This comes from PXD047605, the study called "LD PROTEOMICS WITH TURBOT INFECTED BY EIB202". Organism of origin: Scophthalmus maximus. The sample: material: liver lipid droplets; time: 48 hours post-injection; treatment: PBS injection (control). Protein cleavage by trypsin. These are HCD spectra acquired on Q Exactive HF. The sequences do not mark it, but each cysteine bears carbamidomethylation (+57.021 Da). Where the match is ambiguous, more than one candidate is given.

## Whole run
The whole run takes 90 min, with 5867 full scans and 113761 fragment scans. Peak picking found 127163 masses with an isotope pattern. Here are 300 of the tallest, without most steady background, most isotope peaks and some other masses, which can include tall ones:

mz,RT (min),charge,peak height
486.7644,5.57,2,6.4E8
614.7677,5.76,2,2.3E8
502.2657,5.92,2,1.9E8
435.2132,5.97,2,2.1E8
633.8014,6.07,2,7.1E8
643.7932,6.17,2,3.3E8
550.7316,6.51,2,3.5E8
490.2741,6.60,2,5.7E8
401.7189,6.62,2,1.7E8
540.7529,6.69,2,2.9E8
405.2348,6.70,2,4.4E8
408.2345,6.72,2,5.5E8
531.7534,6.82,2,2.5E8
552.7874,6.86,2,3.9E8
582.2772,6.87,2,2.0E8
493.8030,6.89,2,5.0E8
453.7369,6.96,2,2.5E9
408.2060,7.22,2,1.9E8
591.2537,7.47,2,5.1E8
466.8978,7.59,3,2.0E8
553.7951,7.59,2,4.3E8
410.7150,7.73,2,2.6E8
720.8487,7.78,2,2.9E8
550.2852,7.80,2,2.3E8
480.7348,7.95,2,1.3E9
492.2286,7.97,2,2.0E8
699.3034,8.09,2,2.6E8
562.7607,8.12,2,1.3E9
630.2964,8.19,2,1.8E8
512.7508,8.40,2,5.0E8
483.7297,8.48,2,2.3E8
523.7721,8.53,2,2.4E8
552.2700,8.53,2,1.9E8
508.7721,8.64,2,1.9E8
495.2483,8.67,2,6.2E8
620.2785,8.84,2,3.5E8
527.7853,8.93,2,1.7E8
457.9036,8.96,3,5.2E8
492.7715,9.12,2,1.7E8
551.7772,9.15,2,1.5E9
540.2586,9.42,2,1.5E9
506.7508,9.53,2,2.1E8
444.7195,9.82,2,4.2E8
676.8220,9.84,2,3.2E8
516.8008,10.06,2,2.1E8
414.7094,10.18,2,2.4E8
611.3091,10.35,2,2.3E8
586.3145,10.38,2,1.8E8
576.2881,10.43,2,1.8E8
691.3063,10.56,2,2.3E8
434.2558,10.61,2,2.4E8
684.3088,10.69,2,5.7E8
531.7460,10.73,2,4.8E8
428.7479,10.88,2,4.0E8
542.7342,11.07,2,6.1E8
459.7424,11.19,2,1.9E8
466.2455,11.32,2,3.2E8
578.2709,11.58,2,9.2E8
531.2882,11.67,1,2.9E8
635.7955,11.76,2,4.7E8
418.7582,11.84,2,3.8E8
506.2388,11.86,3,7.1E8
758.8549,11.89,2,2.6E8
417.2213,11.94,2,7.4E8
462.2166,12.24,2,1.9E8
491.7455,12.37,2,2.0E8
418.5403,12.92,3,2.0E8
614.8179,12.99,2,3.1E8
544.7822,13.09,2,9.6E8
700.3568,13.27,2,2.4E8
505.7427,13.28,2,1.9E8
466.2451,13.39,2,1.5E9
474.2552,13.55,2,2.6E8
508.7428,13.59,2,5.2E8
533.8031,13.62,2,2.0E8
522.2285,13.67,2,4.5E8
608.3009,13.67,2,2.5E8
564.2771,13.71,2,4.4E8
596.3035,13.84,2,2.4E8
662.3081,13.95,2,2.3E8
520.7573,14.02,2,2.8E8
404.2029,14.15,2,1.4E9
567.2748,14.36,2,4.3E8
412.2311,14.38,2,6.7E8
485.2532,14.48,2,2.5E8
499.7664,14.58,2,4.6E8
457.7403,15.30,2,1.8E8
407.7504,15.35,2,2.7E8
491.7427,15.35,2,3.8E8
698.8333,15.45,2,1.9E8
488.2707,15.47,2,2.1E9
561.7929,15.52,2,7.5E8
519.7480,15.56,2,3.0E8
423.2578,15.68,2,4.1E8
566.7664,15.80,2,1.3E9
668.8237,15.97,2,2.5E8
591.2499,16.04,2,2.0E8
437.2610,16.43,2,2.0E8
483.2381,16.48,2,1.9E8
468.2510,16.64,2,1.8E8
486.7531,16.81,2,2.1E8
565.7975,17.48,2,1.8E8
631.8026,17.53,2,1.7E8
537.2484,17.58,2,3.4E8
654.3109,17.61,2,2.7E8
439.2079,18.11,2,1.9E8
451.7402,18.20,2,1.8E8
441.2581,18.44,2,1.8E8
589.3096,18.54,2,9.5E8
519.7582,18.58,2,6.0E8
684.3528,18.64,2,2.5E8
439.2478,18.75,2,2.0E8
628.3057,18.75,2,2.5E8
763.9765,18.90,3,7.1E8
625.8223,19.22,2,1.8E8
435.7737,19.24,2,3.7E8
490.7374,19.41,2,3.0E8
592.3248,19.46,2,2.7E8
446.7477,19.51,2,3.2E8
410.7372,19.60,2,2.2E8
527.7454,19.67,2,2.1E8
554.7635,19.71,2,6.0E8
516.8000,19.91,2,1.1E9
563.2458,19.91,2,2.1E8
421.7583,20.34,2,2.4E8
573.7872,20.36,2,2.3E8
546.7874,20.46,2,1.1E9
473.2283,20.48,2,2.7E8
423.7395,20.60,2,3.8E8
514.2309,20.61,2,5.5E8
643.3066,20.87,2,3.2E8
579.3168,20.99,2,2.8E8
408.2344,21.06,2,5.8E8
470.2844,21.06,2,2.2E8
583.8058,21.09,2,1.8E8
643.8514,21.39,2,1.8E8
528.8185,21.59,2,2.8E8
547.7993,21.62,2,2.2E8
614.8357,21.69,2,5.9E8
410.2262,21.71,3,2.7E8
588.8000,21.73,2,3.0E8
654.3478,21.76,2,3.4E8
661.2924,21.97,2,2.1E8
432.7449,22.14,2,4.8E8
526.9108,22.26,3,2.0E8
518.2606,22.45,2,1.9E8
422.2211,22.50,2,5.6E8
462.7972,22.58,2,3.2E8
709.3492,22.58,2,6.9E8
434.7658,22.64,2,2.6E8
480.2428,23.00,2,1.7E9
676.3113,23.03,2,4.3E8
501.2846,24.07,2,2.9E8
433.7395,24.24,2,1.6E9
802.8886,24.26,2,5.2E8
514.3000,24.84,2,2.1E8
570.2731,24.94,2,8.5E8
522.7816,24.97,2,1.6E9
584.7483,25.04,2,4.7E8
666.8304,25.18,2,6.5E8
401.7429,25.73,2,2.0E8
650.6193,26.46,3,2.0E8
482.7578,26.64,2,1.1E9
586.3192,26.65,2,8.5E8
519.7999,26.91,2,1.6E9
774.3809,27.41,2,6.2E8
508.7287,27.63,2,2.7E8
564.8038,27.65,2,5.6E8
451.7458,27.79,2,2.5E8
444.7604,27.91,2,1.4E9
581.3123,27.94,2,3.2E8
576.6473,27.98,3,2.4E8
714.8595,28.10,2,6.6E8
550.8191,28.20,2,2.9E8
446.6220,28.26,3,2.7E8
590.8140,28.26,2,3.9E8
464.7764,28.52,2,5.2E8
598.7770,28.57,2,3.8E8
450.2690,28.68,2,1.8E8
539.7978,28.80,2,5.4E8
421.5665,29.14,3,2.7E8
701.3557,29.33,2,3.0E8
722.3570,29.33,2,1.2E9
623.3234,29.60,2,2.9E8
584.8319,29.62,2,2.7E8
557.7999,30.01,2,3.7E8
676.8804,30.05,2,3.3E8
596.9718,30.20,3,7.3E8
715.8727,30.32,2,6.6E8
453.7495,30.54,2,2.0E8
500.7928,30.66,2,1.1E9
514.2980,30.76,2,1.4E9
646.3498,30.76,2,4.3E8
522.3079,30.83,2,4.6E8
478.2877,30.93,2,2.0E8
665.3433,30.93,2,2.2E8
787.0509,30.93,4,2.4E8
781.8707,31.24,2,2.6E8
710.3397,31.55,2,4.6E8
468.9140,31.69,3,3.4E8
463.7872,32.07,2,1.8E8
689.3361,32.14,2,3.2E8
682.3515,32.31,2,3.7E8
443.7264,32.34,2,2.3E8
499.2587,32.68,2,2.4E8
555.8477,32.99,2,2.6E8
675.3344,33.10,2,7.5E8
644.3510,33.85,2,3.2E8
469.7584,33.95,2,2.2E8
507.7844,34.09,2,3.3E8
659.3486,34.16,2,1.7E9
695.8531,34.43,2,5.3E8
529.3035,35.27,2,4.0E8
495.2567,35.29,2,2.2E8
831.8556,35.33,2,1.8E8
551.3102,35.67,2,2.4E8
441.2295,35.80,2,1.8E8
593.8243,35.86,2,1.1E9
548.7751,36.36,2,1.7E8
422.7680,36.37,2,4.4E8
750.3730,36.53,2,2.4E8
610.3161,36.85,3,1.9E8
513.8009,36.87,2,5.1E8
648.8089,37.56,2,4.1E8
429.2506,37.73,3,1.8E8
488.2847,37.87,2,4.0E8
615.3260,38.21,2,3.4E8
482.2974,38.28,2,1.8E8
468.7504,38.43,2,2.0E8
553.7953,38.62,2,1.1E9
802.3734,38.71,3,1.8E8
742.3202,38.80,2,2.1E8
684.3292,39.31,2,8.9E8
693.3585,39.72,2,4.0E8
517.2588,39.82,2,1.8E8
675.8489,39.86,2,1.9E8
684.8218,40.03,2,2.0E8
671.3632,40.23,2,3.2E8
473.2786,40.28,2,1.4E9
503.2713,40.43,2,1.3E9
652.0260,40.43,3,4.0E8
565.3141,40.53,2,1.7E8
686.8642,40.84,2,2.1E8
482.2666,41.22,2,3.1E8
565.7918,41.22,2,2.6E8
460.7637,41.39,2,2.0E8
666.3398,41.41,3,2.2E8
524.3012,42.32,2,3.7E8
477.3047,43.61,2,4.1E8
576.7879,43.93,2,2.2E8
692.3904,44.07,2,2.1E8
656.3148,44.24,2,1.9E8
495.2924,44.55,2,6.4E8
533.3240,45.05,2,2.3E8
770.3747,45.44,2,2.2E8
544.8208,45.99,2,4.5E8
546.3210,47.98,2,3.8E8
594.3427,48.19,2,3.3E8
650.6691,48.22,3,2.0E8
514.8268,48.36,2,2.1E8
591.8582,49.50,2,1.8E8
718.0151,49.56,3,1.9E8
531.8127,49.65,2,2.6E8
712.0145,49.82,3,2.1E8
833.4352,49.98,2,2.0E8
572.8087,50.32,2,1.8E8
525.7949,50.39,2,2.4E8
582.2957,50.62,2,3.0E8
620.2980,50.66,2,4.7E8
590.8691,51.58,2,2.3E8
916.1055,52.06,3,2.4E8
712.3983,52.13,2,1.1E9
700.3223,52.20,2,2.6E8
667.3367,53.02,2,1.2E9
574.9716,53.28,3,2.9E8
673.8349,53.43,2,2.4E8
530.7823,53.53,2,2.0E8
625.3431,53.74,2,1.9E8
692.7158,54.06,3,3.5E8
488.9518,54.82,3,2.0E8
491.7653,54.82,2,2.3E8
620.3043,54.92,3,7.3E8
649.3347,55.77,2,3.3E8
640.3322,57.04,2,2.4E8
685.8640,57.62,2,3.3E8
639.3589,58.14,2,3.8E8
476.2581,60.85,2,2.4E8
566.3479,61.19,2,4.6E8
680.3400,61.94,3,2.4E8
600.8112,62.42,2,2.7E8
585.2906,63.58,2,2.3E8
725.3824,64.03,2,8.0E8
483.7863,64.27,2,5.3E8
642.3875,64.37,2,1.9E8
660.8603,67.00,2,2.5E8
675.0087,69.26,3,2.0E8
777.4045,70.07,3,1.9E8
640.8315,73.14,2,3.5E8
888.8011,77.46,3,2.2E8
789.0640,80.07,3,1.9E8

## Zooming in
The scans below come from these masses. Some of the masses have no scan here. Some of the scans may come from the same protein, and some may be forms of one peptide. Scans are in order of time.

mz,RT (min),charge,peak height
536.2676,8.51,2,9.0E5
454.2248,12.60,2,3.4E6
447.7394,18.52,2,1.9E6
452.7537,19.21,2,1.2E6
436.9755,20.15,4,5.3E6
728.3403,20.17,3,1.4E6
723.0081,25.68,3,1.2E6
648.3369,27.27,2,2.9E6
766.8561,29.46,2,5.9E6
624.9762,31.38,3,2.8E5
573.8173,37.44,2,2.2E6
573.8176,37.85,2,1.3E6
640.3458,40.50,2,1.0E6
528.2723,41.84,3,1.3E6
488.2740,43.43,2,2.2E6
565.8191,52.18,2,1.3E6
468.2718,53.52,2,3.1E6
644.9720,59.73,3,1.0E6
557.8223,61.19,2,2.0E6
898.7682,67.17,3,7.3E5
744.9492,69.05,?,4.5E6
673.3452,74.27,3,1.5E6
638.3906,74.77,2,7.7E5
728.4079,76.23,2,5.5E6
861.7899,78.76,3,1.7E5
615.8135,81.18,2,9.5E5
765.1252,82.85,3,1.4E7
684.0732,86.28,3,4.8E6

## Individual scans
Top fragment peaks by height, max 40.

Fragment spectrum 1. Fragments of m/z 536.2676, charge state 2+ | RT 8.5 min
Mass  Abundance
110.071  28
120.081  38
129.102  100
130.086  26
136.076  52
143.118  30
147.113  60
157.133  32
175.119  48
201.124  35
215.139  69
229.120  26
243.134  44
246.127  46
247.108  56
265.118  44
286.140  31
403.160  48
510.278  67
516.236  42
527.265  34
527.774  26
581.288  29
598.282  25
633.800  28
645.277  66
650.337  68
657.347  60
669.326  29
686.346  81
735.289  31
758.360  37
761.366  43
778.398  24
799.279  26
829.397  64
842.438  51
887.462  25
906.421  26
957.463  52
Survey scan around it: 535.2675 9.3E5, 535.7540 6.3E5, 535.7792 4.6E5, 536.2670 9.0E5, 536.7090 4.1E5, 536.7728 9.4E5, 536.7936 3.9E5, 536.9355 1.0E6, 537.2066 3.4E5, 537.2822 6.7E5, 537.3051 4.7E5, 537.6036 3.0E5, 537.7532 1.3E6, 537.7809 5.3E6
Annotated peaks: 175.119 [y1 +R]; 516.236 [y4 +GM[Oxidation]H]; 645.277 [y5 +E]; 758.360 [y6 +I]; 829.397 [y7 +A]; 243.134 [b2 +EL]; 215.139 [a2]; 527.265 [precursor-H2O^2]; 110.071 [imm. H]
Rank 1: ELAIEGM[Oxidation]HR
Match probability: 99%
Protein: Leucine--tRNA ligase, cytoplasmic (F2P81_008991, A0A6A4SY25)
Probably mixed in: LDGVSDSIHK (2+, m/z 535.78): 147.113 [y1]; 229.120 [b2]; 286.140 [b3]; 686.346 [y6]; 842.438 [y8]; 957.463 [y9]

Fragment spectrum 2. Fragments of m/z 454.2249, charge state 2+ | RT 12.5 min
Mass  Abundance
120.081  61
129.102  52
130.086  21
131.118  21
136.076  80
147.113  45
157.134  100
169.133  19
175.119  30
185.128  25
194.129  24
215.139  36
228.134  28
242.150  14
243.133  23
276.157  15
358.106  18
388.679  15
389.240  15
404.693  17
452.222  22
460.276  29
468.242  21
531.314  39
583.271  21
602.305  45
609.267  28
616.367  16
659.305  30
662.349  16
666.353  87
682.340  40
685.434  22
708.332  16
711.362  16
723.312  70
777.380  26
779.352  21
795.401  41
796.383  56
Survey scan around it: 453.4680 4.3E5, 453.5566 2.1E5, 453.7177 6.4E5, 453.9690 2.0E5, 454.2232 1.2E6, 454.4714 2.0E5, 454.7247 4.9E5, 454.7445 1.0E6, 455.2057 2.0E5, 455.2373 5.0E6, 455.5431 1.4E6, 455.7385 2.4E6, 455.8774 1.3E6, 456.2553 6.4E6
Annotated peaks: 147.113 [y1 +K]; 609.267 [y4 +EM[Oxidation]W]; 723.312 [y5 +N]; 185.128 [b2 +AL]; 129.102 [y1-H2O]; 130.086 [y1-NH3]; 157.134 [a2]
Rank 1: ALNEM[Oxidation]WK
Match probability: 35%
Not ruled out: none of these, 65%
Protein: Putative sister chromatid cohesion protein PDS5-like B (SMAX5B_006753, A0A2U9B7V1), if the peptide is right
Probably mixed in: EDMAALEK (2+, m/z 453.72): 276.157 [y2]; 389.240 [y3]; 460.276 [y4]; 531.314 [y5]; 662.349 [y6]; 777.380 [y7]

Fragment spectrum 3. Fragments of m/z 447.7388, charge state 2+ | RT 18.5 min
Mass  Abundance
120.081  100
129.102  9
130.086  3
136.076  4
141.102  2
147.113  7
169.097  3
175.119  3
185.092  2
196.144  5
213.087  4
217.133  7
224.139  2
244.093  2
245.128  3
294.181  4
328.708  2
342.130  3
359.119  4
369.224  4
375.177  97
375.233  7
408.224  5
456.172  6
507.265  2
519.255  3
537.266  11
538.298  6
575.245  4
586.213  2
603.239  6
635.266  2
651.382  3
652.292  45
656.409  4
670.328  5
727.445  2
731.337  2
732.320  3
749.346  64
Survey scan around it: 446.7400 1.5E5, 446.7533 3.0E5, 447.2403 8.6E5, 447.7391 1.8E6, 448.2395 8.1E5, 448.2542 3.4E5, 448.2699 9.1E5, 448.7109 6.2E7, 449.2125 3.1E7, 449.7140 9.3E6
Annotated peaks: 175.119 [y1 +R]; 375.233 [y3 +SI]; 538.298 [y4 +Y]; 651.382 [y5 +L]; 244.093 [b2 +EN]; 136.076 [imm. Y]
Rank 1: ENLYSIR
Match probability: 90%
Protein: Acyl-coenzyme A thioesterase 4-like (LOC118315551, A0A8D3D5T6)

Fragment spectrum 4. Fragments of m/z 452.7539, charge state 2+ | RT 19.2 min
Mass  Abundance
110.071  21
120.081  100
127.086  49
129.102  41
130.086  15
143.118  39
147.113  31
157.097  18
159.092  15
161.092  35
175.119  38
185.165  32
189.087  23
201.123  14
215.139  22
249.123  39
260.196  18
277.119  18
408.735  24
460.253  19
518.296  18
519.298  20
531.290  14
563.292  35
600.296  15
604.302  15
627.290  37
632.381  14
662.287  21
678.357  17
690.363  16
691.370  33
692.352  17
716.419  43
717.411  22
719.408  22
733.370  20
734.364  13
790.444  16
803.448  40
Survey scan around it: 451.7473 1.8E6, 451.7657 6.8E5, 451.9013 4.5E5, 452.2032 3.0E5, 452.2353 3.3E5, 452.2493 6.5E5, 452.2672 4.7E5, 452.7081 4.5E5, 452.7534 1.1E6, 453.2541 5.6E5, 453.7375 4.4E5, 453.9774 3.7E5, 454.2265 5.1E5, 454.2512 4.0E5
Annotated peaks: 147.113 [y1 +K]; 260.196 [y2 +I]; 716.419 [y6]; 803.448 [y7 +S]; 189.087 [b2 +TS]; 129.102 [y1-H2O]; 130.086 [y1-NH3]; 161.092 [a2]
Rank 1: TSDDIIIK
Match probability: 99%
Protein: Leucine--tRNA ligase, cytoplasmic (F2P81_008991, A0A6A4SY25)

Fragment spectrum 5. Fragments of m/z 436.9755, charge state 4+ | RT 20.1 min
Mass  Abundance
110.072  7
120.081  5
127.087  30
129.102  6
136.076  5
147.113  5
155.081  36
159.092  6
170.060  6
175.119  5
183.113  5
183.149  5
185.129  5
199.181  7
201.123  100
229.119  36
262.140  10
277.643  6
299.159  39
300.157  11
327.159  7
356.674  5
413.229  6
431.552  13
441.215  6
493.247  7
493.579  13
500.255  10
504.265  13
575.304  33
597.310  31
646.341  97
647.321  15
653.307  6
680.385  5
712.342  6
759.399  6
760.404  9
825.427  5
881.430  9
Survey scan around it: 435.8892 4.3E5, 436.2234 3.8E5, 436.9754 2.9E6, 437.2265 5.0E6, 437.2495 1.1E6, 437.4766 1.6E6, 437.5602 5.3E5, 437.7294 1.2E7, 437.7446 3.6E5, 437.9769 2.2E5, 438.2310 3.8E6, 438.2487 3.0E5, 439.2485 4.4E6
Annotated peaks: 175.119 [y1 +R]; 413.229 [y3 +HT]; 500.255 [y4 +S]; 597.310 [y5 +P]; 299.159 [y5^2]; 712.342 [y6 +D]; 356.674 [y6^2]; 825.427 [y7 +L]; 647.321 [y11^2]; 493.247 [y13^3 +PS]; 155.081 [b2 +GP]; 127.087 [a2]; 653.307 [int. PSHM[Oxidation]IA]; 110.072 [imm. H]
Rank 1: GPLPSHM[Oxidation]IALDPSHTR
Match probability: 99%
Protein: NADH-ubiquinone oxidoreductase chain 4 (ND4, C7S7B5)
Probably mixed in: DLAALEDK (2+, m/z 437.73): 147.113 [y1]; 229.119 [b2]; 262.140 [y2]; 300.157 [b3]; 504.265 [y4]; 575.304 [y5]; 646.341 [y6]

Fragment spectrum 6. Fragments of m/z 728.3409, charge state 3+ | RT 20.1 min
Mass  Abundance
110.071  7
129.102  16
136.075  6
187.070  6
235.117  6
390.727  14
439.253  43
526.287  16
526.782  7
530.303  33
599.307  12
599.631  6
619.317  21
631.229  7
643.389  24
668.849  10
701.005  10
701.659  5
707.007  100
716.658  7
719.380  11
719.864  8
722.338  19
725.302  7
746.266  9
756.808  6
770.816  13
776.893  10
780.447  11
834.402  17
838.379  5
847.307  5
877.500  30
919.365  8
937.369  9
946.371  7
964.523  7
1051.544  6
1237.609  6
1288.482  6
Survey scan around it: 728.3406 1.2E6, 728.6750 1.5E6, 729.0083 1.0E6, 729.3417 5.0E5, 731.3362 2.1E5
Annotated peaks: 530.303 [y5]; 643.389 [y6 +I]; 780.447 [y7 +H]; 390.727 [y7^2]; 877.500 [y8 +P]; 439.253 [y8^2]; 964.523 [y9 +S]; 1051.544 [y10 +S]; 526.287 [y10^2]; 1237.609 [y12 +GE]; 619.317 [y12^2]; 668.849 [y13^2 +V]; 719.380 [y14^2 +T]; 776.893 [y15^2 +D]; 834.402 [y16^2 +D]; 631.229 [b5]; 746.266 [b6 +D]; 847.307 [b7 +T]; 946.371 [b8 +V]; 770.816 [b14^2]; 1288.482 [b12-H2O]; 707.007 [precursor-CH4SO^3]; 722.338 [precursor-H2O^3]; 187.070 [int. GE]; 235.117 [int. PH]; 110.071 [imm. H]
Rank 1: [Gln->pyro-Glu]-QM[Oxidation]EKDDTVGESSPHIANIGR
Match probability: 99%
Protein: F-actin-capping protein subunit beta (SMAX5B_002303, A0A2U9BG97)

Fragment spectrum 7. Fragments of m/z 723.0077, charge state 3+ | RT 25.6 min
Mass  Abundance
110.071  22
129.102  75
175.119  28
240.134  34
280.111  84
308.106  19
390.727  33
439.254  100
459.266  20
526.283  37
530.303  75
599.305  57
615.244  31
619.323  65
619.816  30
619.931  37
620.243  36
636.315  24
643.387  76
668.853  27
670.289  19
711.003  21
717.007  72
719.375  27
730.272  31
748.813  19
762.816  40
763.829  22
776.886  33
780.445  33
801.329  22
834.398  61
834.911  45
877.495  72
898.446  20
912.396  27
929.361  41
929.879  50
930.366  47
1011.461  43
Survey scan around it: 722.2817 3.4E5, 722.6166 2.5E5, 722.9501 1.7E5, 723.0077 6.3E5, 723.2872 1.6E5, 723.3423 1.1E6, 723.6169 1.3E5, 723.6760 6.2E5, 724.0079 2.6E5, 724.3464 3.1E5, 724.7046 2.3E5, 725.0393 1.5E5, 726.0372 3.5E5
Compared with scan 6, this peptide measures about 16.00 Da lighter. Shared peaks include that scan's y8, y8^2, y10^2, y12^2, y13^2, y14^2, y15^2 and y16^2. Moved by the same mass, divided by the ion's charge: scan 6's b5 to 615.244, b6 to 730.272, b14^2 to 762.816.
Annotated peaks: 175.119 [y1 +R]; 459.266 [y4 +NIG]; 530.303 [y5 +A]; 643.387 [y6 +I]; 780.445 [y7 +H]; 390.727 [y7^2]; 877.495 [y8 +P]; 439.254 [y8^2]; 526.283 [y10^2 +SS]; 619.323 [y12^2 +GE]; 668.853 [y13^2 +V]; 719.375 [y14^2 +T]; 776.886 [y15^2 +D]; 834.398 [y16^2 +D]; 898.446 [y17^2 +K]; 599.305 [y17^3]; 615.244 [b5]; 730.272 [b6 +D]; 762.816 [b14^2]; 717.007 [precursor-H2O^3]; 110.071 [imm. H]
Rank 1: [Gln->pyro-Glu]-QMEKDDTVGESSPHIANIGR
Match probability: 99%
Protein: F-actin-capping protein subunit beta (SMAX5B_002303, A0A2U9BG97)

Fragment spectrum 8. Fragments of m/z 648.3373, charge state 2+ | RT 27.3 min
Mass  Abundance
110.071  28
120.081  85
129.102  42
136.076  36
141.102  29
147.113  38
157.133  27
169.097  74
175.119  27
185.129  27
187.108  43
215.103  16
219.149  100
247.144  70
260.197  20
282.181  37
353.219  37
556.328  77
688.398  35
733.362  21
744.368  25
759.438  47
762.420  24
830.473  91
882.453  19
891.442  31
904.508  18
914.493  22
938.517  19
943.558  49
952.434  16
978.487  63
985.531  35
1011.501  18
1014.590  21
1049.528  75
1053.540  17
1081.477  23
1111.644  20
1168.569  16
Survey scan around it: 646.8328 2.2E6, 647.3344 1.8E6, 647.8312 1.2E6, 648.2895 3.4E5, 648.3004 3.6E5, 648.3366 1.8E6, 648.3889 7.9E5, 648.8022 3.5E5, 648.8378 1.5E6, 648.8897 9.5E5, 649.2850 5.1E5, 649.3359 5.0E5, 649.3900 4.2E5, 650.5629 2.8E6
Annotated peaks: 147.113 [y1 +K]; 260.197 [y2 +L]; 762.420 [y7]; 978.487 [y9 +SE]; 1049.528 [y10 +A]; 247.144 [b2 +VF]; 129.102 [y1-H2O]; 914.493 [y9-CH4SO]; 985.531 [y10-CH4SO]; 219.149 [a2]; 120.081 [imm. F]
Rank 1: VFASEM[Oxidation]NAGILK
Match probability: 90%
Protein: Leucine--tRNA ligase, cytoplasmic (F2P81_008991, A0A6A4SY25)

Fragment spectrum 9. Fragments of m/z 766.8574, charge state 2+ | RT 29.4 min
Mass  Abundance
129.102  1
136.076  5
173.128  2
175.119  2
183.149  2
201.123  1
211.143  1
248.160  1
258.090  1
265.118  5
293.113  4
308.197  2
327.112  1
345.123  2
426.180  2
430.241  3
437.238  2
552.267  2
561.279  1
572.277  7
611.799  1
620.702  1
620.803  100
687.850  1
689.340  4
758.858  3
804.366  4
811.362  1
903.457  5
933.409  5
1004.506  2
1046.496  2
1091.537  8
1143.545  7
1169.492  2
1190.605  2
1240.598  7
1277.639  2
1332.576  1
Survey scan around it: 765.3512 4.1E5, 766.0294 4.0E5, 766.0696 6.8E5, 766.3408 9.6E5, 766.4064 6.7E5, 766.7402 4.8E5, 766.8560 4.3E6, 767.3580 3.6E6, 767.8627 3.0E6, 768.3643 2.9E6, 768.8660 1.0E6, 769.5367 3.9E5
Annotated peaks: 175.119 [y1 +R]; 430.241 [y4 +PSA]; 561.279 [y5 +M]; 689.340 [y7 +GA]; 804.366 [y8 +D]; 933.409 [y9 +E]; 1046.496 [y10 +I]; 1143.545 [y11 +P]; 572.277 [y11^2]; 1240.598 [y12 +P]; 620.803 [y12^2]; 293.113 [b2 +YE]; 611.799 [y12-H2O^2]; 265.118 [a2]; 183.149 [int. PI-CO]; 211.143 [int. PI]; 308.197 [int. PPI]; 437.238 [int. EPPI]; 552.267 [int. PPIED]; 136.076 [imm. Y]
Rank 1: YEPPIEDGAMPSAR
Match probability: 99%
Protein: F-actin-capping protein subunit beta (SMAX5B_002303, A0A2U9BG97)

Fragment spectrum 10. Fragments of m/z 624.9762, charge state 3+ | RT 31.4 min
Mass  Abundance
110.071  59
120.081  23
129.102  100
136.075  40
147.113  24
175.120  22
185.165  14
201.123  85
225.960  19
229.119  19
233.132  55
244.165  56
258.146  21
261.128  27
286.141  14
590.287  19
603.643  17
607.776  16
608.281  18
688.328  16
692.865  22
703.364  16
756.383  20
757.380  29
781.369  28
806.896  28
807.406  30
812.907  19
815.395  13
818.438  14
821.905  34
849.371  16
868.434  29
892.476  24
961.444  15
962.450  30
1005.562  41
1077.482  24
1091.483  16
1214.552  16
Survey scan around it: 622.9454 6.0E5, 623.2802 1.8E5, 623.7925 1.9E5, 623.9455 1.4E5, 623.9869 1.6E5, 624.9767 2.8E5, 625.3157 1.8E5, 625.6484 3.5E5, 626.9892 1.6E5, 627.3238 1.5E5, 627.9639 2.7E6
Annotated peaks: 175.120 [y1 +R]; 590.287 [y5]; 703.364 [y6 +L]; 1077.482 [y10]; 1214.552 [y11 +H]; 607.776 [y11^2]; 756.383 [y14^2 +AIL]; 806.896 [y15^2 +T]; 261.128 [b2 +M[Oxidation]L]; 233.132 [a2]; 603.643 [precursor-CH4SO^3]; 286.141 [int. GDL]; 110.071 [imm. H]; 608.281 [y11^2+i]
Rank 1: M[Oxidation]LTAILHSDGDLTEQGR
Match probability: 90%
Protein: Putative sister chromatid cohesion protein PDS5-like B (SMAX5B_006753, A0A2U9B7V1)

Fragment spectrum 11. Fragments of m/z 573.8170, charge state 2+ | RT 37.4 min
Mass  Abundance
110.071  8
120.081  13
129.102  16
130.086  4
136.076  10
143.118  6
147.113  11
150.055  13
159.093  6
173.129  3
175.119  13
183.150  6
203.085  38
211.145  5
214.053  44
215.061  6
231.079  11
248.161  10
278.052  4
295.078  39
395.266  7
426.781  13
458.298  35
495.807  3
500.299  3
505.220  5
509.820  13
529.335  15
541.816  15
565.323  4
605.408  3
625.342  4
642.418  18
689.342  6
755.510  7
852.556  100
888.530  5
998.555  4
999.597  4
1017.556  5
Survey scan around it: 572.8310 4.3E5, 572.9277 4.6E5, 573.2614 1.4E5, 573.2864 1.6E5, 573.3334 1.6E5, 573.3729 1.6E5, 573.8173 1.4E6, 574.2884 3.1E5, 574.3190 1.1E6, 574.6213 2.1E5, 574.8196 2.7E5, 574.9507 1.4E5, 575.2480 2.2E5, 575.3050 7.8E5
Annotated peaks: 147.113 [y1 +K]; 248.161 [y2 +T]; 458.298 [y4 +PL]; 529.335 [y5 +A]; 642.418 [y6 +L]; 755.510 [y7 +L]; 852.556 [y8 +P]; 426.781 [y8^2]; 999.597 [y9 +M[Oxidation]]; 500.299 [y9^2]; 295.078 [b2 +M[Oxidation]M[Oxidation]]; 505.220 [b4 +PL]; 689.342 [b6 +LA]; 129.102 [y1-H2O]; 130.086 [y1-NH3]; 231.079 [b2-CH4SO]; 625.342 [b6-CH4SO]; 541.816 [precursor-CH4SO^2]; 183.150 [int. PL-CO]; 211.145 [int. PL]; 395.266 [int. PLLA]
Rank 1: M[Oxidation]M[Oxidation]PLLAPLTK
Match probability: 99%
Protein: NADH-ubiquinone oxidoreductase chain 4 (ND4, C7S7B5)

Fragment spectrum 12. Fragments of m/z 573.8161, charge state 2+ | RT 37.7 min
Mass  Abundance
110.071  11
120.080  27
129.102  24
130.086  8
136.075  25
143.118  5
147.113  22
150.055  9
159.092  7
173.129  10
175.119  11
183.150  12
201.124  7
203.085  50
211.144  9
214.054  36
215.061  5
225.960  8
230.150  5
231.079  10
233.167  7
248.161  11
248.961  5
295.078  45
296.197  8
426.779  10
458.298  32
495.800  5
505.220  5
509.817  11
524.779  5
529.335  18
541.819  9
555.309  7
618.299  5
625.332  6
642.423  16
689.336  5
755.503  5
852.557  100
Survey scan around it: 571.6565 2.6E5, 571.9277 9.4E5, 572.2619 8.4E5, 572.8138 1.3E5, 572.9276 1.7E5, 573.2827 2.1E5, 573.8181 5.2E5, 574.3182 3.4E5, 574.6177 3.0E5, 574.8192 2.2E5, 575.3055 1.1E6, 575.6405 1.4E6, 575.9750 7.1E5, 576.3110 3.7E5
Same precursor as scan 11 and at about the same time. Recurring here: scan 11's y1, y2, y4, y5, y6, y7, y8 and y8^2.
Annotated peaks: 147.113 [y1 +K]; 248.161 [y2 +T]; 458.298 [y4 +PL]; 529.335 [y5 +A]; 642.423 [y6 +L]; 755.503 [y7 +L]; 852.557 [y8 +P]; 426.779 [y8^2]; 295.078 [b2 +M[Oxidation]M[Oxidation]]; 505.220 [b4 +PL]; 618.299 [b5 +L]; 689.336 [b6 +A]; 129.102 [y1-H2O]; 130.086 [y1-NH3]; 230.150 [y2-H2O]; 231.079 [b2-CH4SO]; 541.819 [precursor-CH4SO^2]; 183.150 [int. PL-CO]; 211.144 [int. PL]
Rank 1: M[Oxidation]M[Oxidation]PLLAPLTK
Match probability: 99%
Protein: NADH-ubiquinone oxidoreductase chain 4 (ND4, C7S7B5)

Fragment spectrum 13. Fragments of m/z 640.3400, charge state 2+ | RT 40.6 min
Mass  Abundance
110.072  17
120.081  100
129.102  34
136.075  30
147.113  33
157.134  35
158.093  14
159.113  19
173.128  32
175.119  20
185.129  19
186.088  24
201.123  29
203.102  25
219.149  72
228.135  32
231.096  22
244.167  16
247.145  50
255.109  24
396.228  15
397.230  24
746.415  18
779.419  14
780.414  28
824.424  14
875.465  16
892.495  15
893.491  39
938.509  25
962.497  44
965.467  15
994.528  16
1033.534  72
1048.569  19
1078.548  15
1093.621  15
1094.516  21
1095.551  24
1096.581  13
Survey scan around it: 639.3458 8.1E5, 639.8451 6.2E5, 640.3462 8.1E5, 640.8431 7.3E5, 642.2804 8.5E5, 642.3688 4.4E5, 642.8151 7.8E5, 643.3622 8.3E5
Relative to scan 8, the neutral mass is about 15.99 Da lighter. Recurring here: that scan's b2 and y1. Moved by the same mass: that scan's y7 to 746.415, y9 to 962.497, y10 to 1033.534.
Annotated peaks: 147.113 [y1 +K]; 746.415 [y7]; 875.465 [y8 +E]; 962.497 [y9 +S]; 1033.534 [y10 +A]; 247.145 [b2 +VF]; 129.102 [y1-H2O]; 219.149 [a2]; 120.081 [imm. F]
Rank 1: VFASEMNAGILK
Match probability: 90%
Protein: Leucine--tRNA ligase, cytoplasmic (F2P81_008991, A0A6A4SY25)

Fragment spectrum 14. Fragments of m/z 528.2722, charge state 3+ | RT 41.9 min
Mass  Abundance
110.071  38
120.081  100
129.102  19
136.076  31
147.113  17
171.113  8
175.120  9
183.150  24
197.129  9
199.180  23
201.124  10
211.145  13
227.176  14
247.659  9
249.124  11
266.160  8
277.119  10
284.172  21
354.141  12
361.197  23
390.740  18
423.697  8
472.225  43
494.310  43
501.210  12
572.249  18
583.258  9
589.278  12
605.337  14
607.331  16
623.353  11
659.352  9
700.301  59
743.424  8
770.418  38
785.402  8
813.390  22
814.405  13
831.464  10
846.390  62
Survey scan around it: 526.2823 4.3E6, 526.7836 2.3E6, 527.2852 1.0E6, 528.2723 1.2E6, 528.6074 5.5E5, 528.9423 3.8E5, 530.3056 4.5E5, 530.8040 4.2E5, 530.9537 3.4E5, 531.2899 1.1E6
Annotated peaks: 147.113 [y1 +K]; 284.172 [y2 +H]; 494.310 [y4 +PL]; 247.659 [y4^2]; 623.353 [y5 +E]; 770.418 [y6 +F]; 354.141 [b3 +DTH]; 501.210 [b4 +F]; 572.249 [b5 +A]; 700.301 [b6 +Q]; 813.390 [b7 +I]; 129.102 [y1-H2O]; 266.160 [y2-H2O]; 605.337 [y5-H2O]; 472.225 [b8-NH3^2]; 183.150 [int. PL-CO]; 211.145 [int. PL]; 249.124 [int. FE-CO]; 277.119 [int. FE]; 110.071 [imm. H]; 120.081 [imm. F]
Rank 1: DTHFAQIFEPLHK
Match probability: 99%
Protein: Putative sister chromatid cohesion protein PDS5-like B (SMAX5B_006753, A0A2U9B7V1)

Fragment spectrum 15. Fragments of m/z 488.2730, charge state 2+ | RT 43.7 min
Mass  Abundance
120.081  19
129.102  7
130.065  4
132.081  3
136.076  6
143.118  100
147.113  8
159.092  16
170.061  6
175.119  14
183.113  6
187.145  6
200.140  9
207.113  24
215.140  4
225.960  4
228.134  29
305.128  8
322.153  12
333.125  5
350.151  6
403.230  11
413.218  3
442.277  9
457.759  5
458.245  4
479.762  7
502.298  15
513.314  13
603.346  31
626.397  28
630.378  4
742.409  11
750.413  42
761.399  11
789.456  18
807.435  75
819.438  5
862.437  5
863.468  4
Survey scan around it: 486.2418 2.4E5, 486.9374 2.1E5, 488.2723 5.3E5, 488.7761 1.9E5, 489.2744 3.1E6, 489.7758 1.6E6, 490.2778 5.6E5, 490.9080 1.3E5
Annotated peaks: 175.119 [y1 +R]; 442.277 [y4 +PGI]; 513.314 [y5 +A]; 626.397 [y6 +I]; 789.456 [y7 +Y]; 350.151 [b2 +WY]; 322.153 [a2]; 479.762 [precursor-NH3^2]; 136.076 [imm. Y]; 159.092 [imm. W]
Rank 1: WYIAPGIR
Match probability: 95%
Protein: Acyl-coenzyme A thioesterase 4-like (LOC118315551, A0A8D3D5T6)

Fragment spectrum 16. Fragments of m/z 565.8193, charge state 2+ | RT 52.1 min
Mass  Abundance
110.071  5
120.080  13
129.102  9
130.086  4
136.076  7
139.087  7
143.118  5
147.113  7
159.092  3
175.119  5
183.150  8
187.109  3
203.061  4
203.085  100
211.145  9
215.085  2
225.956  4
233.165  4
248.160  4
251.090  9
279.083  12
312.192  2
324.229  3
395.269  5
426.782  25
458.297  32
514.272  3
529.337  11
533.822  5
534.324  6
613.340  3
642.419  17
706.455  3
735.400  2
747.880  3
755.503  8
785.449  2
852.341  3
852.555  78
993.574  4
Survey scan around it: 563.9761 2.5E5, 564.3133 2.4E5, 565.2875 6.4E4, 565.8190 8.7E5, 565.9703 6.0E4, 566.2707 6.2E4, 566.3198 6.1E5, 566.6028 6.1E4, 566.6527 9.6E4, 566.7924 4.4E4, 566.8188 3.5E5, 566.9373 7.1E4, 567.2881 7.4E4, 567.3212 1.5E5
Against scan 12, the neutral mass is about 15.99 Da lighter. The peaks in common include that scan's y1, y2, y4, y5, y6, y7, y8 and y8^2. Moved by the same mass: scan 12's b2 to 279.083.
Annotated peaks: 147.113 [y1 +K]; 248.160 [y2 +T]; 458.297 [y4 +PL]; 529.337 [y5 +A]; 642.419 [y6 +L]; 755.503 [y7 +L]; 852.555 [y8 +P]; 426.782 [y8^2]; 279.083 [b2 +MM[Oxidation]]; 129.102 [y1-H2O]; 130.086 [y1-NH3]; 215.085 [b2-CH4SO]; 251.090 [a2]; 533.822 [precursor-CH4SO^2]; 183.150 [int. PL-CO]; 211.145 [int. PL]; 312.192 [int. PLT]; 324.229 [int. PLL]; 395.269 [int. PLLA]; 534.324 [precursor-CH4SO^2+i]
Rank 1: MM[Oxidation]PLLAPLTK
Match probability: 50%
Not ruled out: M[Oxidation]MPLLAPLTK, 45%
Localization is not certain.
Protein: NADH-ubiquinone oxidoreductase chain 4 (ND4, C7S7B5)

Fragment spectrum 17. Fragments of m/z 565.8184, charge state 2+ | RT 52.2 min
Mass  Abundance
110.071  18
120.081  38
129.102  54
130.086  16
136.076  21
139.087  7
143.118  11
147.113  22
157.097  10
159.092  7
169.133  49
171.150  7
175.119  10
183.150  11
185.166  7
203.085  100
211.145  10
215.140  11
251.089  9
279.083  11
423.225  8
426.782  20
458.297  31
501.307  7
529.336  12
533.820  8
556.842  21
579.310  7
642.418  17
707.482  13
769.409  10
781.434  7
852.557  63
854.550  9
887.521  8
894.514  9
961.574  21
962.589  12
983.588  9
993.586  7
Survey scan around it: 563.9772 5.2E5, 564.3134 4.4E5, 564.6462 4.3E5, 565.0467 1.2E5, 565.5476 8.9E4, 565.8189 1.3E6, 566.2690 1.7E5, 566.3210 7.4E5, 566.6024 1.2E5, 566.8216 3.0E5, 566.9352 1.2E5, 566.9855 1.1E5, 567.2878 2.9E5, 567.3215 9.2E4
Relative to scan 12, the neutral mass is about 16.00 Da lighter. Recurring here: scan 12's y1, y4, y5, y6, y8 and y8^2. Moved by the same mass: that scan's b2 to 279.083.
Annotated peaks: 147.113 [y1 +K]; 458.297 [y4 +PLT]; 529.336 [y5 +A]; 642.418 [y6 +L]; 852.557 [y8 +PL]; 426.782 [y8^2]; 983.588 [y9 +M]; 279.083 [b2 +M[Oxidation]M]; 129.102 [y1-H2O]; 130.086 [y1-NH3]; 251.089 [a2]; 533.820 [precursor-CH4SO^2]
Rank 1: M[Oxidation]MPLLAPLTK
Match probability: 80%
Not ruled out: MM[Oxidation]PLLAPLTK, 15%
Localization is not certain.
Protein: NADH-ubiquinone oxidoreductase chain 4 (ND4, C7S7B5)

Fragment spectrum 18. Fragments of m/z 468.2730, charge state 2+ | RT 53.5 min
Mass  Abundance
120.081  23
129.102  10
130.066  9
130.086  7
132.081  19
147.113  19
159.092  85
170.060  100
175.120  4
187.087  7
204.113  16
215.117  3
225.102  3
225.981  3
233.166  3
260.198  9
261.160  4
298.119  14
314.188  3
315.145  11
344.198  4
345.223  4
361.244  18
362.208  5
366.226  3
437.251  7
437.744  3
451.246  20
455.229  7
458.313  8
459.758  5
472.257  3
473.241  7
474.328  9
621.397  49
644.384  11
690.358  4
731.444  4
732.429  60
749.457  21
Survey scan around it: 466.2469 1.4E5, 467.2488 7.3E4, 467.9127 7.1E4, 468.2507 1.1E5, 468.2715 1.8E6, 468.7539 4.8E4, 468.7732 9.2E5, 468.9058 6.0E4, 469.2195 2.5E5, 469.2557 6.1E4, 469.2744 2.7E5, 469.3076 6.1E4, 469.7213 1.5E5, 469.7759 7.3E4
Annotated peaks: 147.113 [y1 +K]; 260.198 [y2 +L]; 361.244 [y3 +T]; 474.328 [y4 +I]; 621.397 [y5 +F]; 749.457 [y6 +Q]; 315.145 [b2 +WQ]; 129.102 [y1-H2O]; 130.086 [y1-NH3]; 731.444 [y6-H2O]; 732.429 [y6-NH3]; 366.226 [y6-H2O^2]; 298.119 [b2-NH3]; 459.758 [precursor-NH3^2]; 233.166 [int. FI-CO]; 261.160 [int. FI]; 344.198 [int. FIT-H2O]; 362.208 [int. FIT]; 120.081 [imm. F]; 159.092 [imm. W]
Rank 1: WQFITLK
Match probability: 99%
Protein: Leucine--tRNA ligase, cytoplasmic (F2P81_008991, A0A6A4SY25)

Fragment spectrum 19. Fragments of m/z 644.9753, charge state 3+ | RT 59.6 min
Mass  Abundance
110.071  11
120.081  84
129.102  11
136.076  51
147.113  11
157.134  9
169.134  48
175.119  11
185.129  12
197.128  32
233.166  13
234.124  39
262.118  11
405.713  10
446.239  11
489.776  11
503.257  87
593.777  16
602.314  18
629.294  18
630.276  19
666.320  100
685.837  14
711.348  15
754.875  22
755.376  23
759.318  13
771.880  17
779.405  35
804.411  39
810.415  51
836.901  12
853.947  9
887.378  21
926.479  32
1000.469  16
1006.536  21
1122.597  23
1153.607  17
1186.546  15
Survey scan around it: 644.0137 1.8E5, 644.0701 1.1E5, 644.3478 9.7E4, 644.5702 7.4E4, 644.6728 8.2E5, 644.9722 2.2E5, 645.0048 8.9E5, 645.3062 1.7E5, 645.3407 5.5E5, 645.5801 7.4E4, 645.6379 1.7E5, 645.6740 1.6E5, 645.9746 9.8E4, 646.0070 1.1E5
Annotated peaks: 175.119 [y1 +R]; 630.276 [y5]; 759.318 [y6 +E]; 887.378 [y7 +Q]; 1000.469 [y8 +L]; 1186.546 [y9 +W]; 593.777 [y9^2]; 629.294 [y10^2 +A]; 685.837 [y11^2 +L]; 771.880 [y13^2 +AT]; 262.118 [b2 +NF]; 234.124 [a2]; 110.071 [imm. H]; 120.081 [imm. F]
Rank 1: NFEATLAWLQEHACSR
Match probability: 99%
Protein: Leucine--tRNA ligase, cytoplasmic (F2P81_008991, A0A6A4SY25)
Probably mixed in: LAEM[Oxidation]LHVPVFLYGEAAR (3+, m/z 644.67): 185.129 [b2]; 446.239 [y4]; 503.257 [y5]; 666.320 [y6]; 711.348 [b6]; 779.405 [y7]; 810.415 [b7]; 926.479 [y8]; 1006.536 [b9]; 1122.597 [y10]; 1153.607 [b10]

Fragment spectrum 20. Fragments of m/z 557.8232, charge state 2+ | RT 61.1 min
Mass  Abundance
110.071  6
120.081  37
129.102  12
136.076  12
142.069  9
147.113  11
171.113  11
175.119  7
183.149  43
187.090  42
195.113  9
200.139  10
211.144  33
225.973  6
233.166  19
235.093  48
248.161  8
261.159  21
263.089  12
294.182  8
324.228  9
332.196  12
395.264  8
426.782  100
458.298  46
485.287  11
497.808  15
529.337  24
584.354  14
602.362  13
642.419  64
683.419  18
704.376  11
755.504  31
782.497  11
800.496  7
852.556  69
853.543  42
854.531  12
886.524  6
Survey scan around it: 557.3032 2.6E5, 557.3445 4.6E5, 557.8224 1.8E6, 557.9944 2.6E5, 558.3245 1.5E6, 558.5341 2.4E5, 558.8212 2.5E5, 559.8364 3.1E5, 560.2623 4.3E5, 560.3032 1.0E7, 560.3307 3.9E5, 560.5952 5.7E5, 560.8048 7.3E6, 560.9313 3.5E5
Relative to scan 12, the neutral mass is about 31.99 Da lighter. Recurring here: scan 12's y1, y2, y4, y5, y6, y7, y8 and y8^2. Shifted by that mass: scan 12's b2 to 263.089.
Annotated peaks: 147.113 [y1 +K]; 248.161 [y2 +T]; 458.298 [y4 +PL]; 529.337 [y5 +A]; 642.419 [y6 +L]; 755.504 [y7 +L]; 852.556 [y8 +P]; 426.782 [y8^2]; 263.089 [b2 +MM]; 129.102 [y1-H2O]; 235.093 [a2]; 183.149 [int. PL-CO]; 211.144 [int. PL]; 324.228 [int. PLL]; 395.264 [int. PLLA]
Rank 1: MMPLLAPLTK
Match probability: 99%
Protein: NADH-ubiquinone oxidoreductase chain 4 (ND4, C7S7B5)

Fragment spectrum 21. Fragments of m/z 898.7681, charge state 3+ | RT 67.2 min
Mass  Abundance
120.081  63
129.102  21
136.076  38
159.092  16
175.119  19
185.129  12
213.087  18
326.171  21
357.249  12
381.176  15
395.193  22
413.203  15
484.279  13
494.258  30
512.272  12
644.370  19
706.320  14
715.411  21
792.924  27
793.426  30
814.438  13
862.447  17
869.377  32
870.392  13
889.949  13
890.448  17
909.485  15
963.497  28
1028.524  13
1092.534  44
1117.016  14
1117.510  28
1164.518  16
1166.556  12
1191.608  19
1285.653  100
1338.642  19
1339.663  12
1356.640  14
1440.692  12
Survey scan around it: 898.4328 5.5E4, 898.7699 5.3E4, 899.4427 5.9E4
Annotated peaks: 175.119 [y1 +R]; 644.370 [y6]; 715.411 [y7 +A]; 862.447 [y8 +M[Oxidation]]; 963.497 [y9 +T]; 1092.534 [y10 +E]; 1191.608 [y11 +V]; 185.129 [b2 +LA]; 484.279 [b5 +LAD]; 1356.640 [b14]; 909.485 [b10-H2O]; 1338.642 [b14-H2O]; 120.081 [imm. F]
Rank 1: LALADAGDTVEDANFVETM[Oxidation]ADAGILR
Match probability: 90%
Protein: Leucine--tRNA ligase, cytoplasmic (F2P81_008991, A0A6A4SY25)

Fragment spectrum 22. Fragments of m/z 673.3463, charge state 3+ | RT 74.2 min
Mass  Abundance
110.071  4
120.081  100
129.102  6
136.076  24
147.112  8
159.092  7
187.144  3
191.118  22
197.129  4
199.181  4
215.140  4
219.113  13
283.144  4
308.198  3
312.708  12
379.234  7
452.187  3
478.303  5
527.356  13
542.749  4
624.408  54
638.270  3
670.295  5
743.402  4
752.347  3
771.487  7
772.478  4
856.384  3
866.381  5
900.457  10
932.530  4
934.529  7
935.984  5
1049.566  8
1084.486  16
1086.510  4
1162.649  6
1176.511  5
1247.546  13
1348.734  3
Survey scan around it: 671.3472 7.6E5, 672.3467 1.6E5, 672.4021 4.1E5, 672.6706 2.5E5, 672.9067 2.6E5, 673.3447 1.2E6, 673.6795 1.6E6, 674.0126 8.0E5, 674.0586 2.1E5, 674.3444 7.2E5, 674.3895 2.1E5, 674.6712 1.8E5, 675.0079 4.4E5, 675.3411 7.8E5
Annotated peaks: 147.112 [y1 +K]; 527.356 [y5]; 624.408 [y6 +P]; 312.708 [y6^2]; 771.487 [y7 +F]; 934.529 [y8 +Y]; 1049.566 [y9 +D]; 1162.649 [y10 +L]; 1348.734 [y11 +W]; 743.402 [y12^2 +H]; 900.457 [y15^2 +NAE]; 935.984 [y16^2 +A]; 219.113 [b2 +FA]; 670.295 [b6]; 856.384 [b7 +W]; 1084.486 [b9 +LD]; 542.749 [b9^2]; 1247.546 [b10 +Y]; 129.102 [y1-H2O]; 191.118 [a2]; 308.198 [int. PPL]; 379.234 [int. PPLA]; 452.187 [int. NAEH]; 478.303 [int. PPLAV]; 110.071 [imm. H]; 120.081 [imm. F]; 136.076 [imm. Y]; 159.092 [imm. W]
Rank 1: FANAEHWLDYFPPLAVK
Match probability: 99%
Protein: Leucine--tRNA ligase, cytoplasmic (F2P81_008991, A0A6A4SY25)

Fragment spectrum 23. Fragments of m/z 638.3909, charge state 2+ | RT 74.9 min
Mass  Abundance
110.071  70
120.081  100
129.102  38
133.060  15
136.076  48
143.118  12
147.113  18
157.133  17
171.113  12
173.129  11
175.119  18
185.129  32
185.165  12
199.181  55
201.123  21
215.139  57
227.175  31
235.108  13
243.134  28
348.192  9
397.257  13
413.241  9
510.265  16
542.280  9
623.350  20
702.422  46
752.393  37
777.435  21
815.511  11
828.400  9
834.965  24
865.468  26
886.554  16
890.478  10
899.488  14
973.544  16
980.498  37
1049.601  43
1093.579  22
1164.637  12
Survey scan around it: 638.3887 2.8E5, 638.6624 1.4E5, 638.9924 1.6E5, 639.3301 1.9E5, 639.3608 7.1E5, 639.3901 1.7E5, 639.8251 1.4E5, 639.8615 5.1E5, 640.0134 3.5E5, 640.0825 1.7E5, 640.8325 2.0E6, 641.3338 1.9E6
Annotated peaks: 147.113 [y1 +K]; 702.422 [y6]; 815.511 [y7 +L]; 886.554 [y8 +A]; 1049.601 [y9 +Y]; 227.175 [b2 +II]; 129.102 [y1-H2O]; 199.181 [a2]; 348.192 [int. IYA]; 136.076 [imm. Y]
Rank 1: IIYALPMLTIK
Match probability: 90%
Protein: Leucine--tRNA ligase, cytoplasmic (F2P81_008991, A0A6A4SY25)
Probably mixed in: LALDLEIATYR (2+, m/z 639.36): 175.119 [y1]; 185.129 [b2]; 413.241 [b4]; 510.265 [y4]; 623.350 [y5]; 752.393 [y6]

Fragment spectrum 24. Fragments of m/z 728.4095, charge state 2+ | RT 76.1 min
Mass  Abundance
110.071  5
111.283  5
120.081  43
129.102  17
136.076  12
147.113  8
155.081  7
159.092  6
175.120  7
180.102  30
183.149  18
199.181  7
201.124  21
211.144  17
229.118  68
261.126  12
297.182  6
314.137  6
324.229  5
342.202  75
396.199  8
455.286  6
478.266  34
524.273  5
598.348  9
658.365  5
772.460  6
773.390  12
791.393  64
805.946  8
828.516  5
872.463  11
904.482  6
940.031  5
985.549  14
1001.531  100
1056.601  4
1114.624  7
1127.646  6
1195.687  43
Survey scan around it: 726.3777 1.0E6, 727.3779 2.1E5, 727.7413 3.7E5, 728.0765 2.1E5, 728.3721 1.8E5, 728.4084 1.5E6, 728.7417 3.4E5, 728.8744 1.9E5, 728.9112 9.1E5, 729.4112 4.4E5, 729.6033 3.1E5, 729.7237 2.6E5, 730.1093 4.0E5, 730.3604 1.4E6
Annotated peaks: 147.113 [y1 +K]; 478.266 [y4 +PSF]; 791.393 [y7 +PTD]; 396.199 [y7^2]; 904.482 [y8 +I]; 1001.531 [y9 +P]; 1114.624 [y10 +L]; 229.118 [b2 +DL]; 342.202 [b3 +L]; 455.286 [b4 +L]; 129.102 [y1-H2O]; 773.390 [y7-H2O]; 201.124 [a2]; 183.149 [int. LP-CO]; 211.144 [int. LP]; 314.137 [int. PTD]; 324.229 [int. LLP]; 524.273 [int. PIPTD]; 120.081 [imm. F]
Rank 1: DLLLPIPTDPSFK
Match probability: 99%
Protein: Acyl-coenzyme A thioesterase 4-like (LOC118315551, A0A8D3D5T6)

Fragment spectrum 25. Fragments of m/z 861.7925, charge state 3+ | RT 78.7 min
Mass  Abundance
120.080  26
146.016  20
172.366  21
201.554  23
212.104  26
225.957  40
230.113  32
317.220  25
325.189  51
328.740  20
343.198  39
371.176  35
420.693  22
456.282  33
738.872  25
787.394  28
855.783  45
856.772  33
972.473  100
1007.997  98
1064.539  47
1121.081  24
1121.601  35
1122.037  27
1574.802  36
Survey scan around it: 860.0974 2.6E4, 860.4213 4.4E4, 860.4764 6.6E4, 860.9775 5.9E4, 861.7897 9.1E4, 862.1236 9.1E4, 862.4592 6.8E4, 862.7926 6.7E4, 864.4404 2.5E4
Annotated peaks: 317.220 [y3 +LGK]; 738.872 [y12^2]; 787.394 [y13^2 +P]; 972.473 [y16^2 +PIC]; 1007.997 [y17^2 +A]; 1064.539 [y18^2 +L]; 1121.081 [y19^2 +L]; 230.113 [b2 +QT]; 343.198 [b3 +L]; 456.282 [b4 +L]; 212.104 [b2-H2O]; 325.189 [b3-H2O]; 855.783 [precursor-H2O^3]; 371.176 [int. PIC]
Rank 1: QTLLLAPICPHLCEYTWGLLGK
Match probability: 90%
Protein: Leucine--tRNA ligase, cytoplasmic (F2P81_008991, A0A6A4SY25)

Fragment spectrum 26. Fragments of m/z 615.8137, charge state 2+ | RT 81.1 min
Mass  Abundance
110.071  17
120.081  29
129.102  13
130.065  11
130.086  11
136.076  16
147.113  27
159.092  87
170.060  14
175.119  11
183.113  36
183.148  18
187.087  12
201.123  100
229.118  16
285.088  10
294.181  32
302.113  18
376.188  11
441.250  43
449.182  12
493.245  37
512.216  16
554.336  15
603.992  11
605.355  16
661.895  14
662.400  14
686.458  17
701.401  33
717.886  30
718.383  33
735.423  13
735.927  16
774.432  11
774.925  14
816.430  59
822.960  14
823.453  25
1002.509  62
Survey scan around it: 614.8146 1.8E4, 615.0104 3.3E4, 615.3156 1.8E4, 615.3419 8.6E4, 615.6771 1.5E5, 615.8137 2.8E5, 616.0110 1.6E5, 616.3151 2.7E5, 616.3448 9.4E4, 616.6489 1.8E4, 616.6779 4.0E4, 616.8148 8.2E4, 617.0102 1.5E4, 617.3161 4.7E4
Annotated peaks: 147.113 [y1 +K]; 294.181 [y2 +F]; 441.250 [y3 +F]; 554.336 [y4 +I]; 701.401 [y5 +F]; 816.430 [y6 +D]; 1002.509 [y7 +W]; 229.118 [b2 +EV]; 129.102 [y1-H2O]; 130.086 [y1-NH3]; 493.245 [y7-NH3^2]; 512.216 [b4-H2O]; 201.123 [a2]; 302.113 [int. WD]; 376.188 [int. DFI]; 449.182 [int. WDF]; 120.081 [imm. F]; 159.092 [imm. W]
Rank 1: EVWDFIFFK
Match probability: 99%
Protein: Leucine--tRNA ligase, cytoplasmic (F2P81_008991, A0A6A4SY25)

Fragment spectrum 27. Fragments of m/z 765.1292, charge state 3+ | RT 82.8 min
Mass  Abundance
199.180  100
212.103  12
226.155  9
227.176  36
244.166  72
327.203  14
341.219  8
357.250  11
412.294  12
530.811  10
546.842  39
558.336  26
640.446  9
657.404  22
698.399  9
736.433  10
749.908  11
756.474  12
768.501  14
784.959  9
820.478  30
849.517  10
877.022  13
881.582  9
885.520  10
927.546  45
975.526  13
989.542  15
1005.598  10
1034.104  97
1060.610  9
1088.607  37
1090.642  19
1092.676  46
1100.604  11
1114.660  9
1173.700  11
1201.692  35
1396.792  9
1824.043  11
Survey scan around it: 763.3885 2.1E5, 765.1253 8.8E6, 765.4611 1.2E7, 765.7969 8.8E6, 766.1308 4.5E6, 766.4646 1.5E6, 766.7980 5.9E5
Annotated peaks: no assignments
Rank 1: unassigned

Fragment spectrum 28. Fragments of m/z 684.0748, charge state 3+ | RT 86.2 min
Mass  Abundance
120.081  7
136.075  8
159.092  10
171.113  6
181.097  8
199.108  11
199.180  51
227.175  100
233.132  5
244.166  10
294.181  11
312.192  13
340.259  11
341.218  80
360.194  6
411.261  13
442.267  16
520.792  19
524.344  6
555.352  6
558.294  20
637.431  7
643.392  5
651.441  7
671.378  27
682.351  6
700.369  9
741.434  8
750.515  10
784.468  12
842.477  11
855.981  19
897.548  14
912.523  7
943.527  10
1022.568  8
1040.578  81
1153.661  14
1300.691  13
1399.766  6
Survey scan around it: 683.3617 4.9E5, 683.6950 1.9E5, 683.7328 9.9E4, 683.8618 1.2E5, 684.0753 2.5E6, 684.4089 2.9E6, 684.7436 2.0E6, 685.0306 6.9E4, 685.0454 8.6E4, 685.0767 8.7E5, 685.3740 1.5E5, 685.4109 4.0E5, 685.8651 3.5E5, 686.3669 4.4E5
Annotated peaks: 244.166 [y2 +PK]; 341.218 [y3 +P]; 171.113 [y3^2]; 442.267 [y4 +T]; 555.352 [y5 +L]; 741.434 [y6 +W]; 842.477 [y7 +T]; 943.527 [y8 +T]; 1040.578 [y9 +P]; 520.792 [y9^2]; 1153.661 [y10 +L]; 1300.691 [y11 +M[Oxidation]]; 1399.766 [y12 +V]; 855.981 [y15^2 +PTL]; 912.523 [y16^2 +I]; 227.175 [b2 +IL]; 340.259 [b3 +I]; 651.441 [b6 +PTL]; 750.515 [b7 +V]; 897.548 [b8 +M[Oxidation]]; 1022.568 [y9-H2O]; 199.180 [a2]; 181.097 [int. PT-H2O]; 199.108 [int. PT]; 294.181 [int. IPT-H2O]; 312.192 [int. IPT]; 360.194 [int. LVM[Oxidation]]; 411.261 [int. PTLV]; 558.294 [int. PTLVM[Oxidation]]; 671.378 [int. PTLVM[Oxidation]L]; 700.369 [int. PTTWLT]; 159.092 [imm. W]
Rank 1: ILIPTLVM[Oxidation]LPTTWLTPPK
Match probability: 99%
Protein: NADH-ubiquinone oxidoreductase chain 4 (ND4, C7S7B5)

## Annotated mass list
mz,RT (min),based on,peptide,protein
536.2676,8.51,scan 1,ELAIEGM[Oxidation]HR,"Leucine--tRNA ligase, cytoplasmic (A0A6A4SY25)"
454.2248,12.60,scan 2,ALNEM[Oxidation]WK (only a guess),"Putative sister chromatid cohesion protein PDS5-like B (A0A2U9B7V1), if the peptide is right"
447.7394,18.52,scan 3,ENLYSIR,Acyl-coenzyme A thioesterase 4-like (A0A8D3D5T6)
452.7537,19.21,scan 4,TSDDIIIK,"Leucine--tRNA ligase, cytoplasmic (A0A6A4SY25)"
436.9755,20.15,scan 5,GPLPSHM[Oxidation]IALDPSHTR,ND4
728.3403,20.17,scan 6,[Gln->pyro-Glu]-QM[Oxidation]EKDDTVGESSPHIANIGR,F-actin-capping protein subunit beta (A0A2U9BG97)
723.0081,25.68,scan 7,[Gln->pyro-Glu]-QMEKDDTVGESSPHIANIGR,F-actin-capping protein subunit beta (A0A2U9BG97)
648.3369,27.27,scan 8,VFASEM[Oxidation]NAGILK,"Leucine--tRNA ligase, cytoplasmic (A0A6A4SY25)"
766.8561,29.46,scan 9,YEPPIEDGAMPSAR,F-actin-capping protein subunit beta (A0A2U9BG97)
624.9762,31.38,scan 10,M[Oxidation]LTAILHSDGDLTEQGR,Putative sister chromatid cohesion protein PDS5-like B (A0A2U9B7V1)
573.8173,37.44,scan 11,M[Oxidation]M[Oxidation]PLLAPLTK,ND4
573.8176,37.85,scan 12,M[Oxidation]M[Oxidation]PLLAPLTK,ND4
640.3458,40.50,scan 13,VFASEMNAGILK,"Leucine--tRNA ligase, cytoplasmic (A0A6A4SY25)"
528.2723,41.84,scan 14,DTHFAQIFEPLHK,Putative sister chromatid cohesion protein PDS5-like B (A0A2U9B7V1)
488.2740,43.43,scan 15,WYIAPGIR,Acyl-coenzyme A thioesterase 4-like (A0A8D3D5T6)
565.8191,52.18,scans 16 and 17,M[Oxidation]MPLLAPLTK (site uncertain),ND4
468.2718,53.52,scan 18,WQFITLK,"Leucine--tRNA ligase, cytoplasmic (A0A6A4SY25)"
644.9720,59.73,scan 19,NFEATLAWLQEHACSR,"Leucine--tRNA ligase, cytoplasmic (A0A6A4SY25)"
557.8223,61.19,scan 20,MMPLLAPLTK,ND4
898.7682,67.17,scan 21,LALADAGDTVEDANFVETM[Oxidation]ADAGILR,"Leucine--tRNA ligase, cytoplasmic (A0A6A4SY25)"
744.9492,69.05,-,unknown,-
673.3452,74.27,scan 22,FANAEHWLDYFPPLAVK,"Leucine--tRNA ligase, cytoplasmic (A0A6A4SY25)"
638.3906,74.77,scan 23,IIYALPMLTIK,"Leucine--tRNA ligase, cytoplasmic (A0A6A4SY25)"
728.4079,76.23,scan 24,DLLLPIPTDPSFK,Acyl-coenzyme A thioesterase 4-like (A0A8D3D5T6)
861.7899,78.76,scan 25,QTLLLAPICPHLCEYTWGLLGK,"Leucine--tRNA ligase, cytoplasmic (A0A6A4SY25)"
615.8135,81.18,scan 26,EVWDFIFFK,"Leucine--tRNA ligase, cytoplasmic (A0A6A4SY25)"
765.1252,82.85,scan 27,unknown,-
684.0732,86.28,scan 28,ILIPTLVM[Oxidation]LPTTWLTPPK,ND4

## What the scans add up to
- Scans 1, 4, 8, 13, 18, 19, 21, 22, 23, 25 and 26: 10 peptides of Leucine--tRNA ligase, cytoplasmic (F2P81_008991, A0A6A4SY25). These scans cover residues 174-181, 218-234, 264-270, 422-432, 611-626, 684-692, 792-817, 847-858, 888-896 and 906-927 of its 1227 residues.
- Scans 3, 15 and 24: 3 peptides of Acyl-coenzyme A thioesterase 4-like (LOC118315551, A0A8D3D5T6). These scans cover residues 170-177, 336-348 and 453-459 of its 472 residues.
- Scans 5, 11, 12, 16, 17, 20 and 28: 3 peptides of NADH-ubiquinone oxidoreductase chain 4 (ND4, C7S7B5). These scans cover residues 4-21, 247-256 and 418-433 of its 460 residues.
- Scans 6, 7 and 9: 2 peptides of F-actin-capping protein subunit beta (SMAX5B_002303, A0A2U9BG97). These scans cover residues 67-80 and 184-203 of its 260 residues.
- Scans 10 and 14: 2 peptides of Putative sister chromatid cohesion protein PDS5-like B (SMAX5B_006753, A0A2U9B7V1). These scans cover residues 741-753 and 853-869 of its 1408 residues. Scan 2 may belong here too.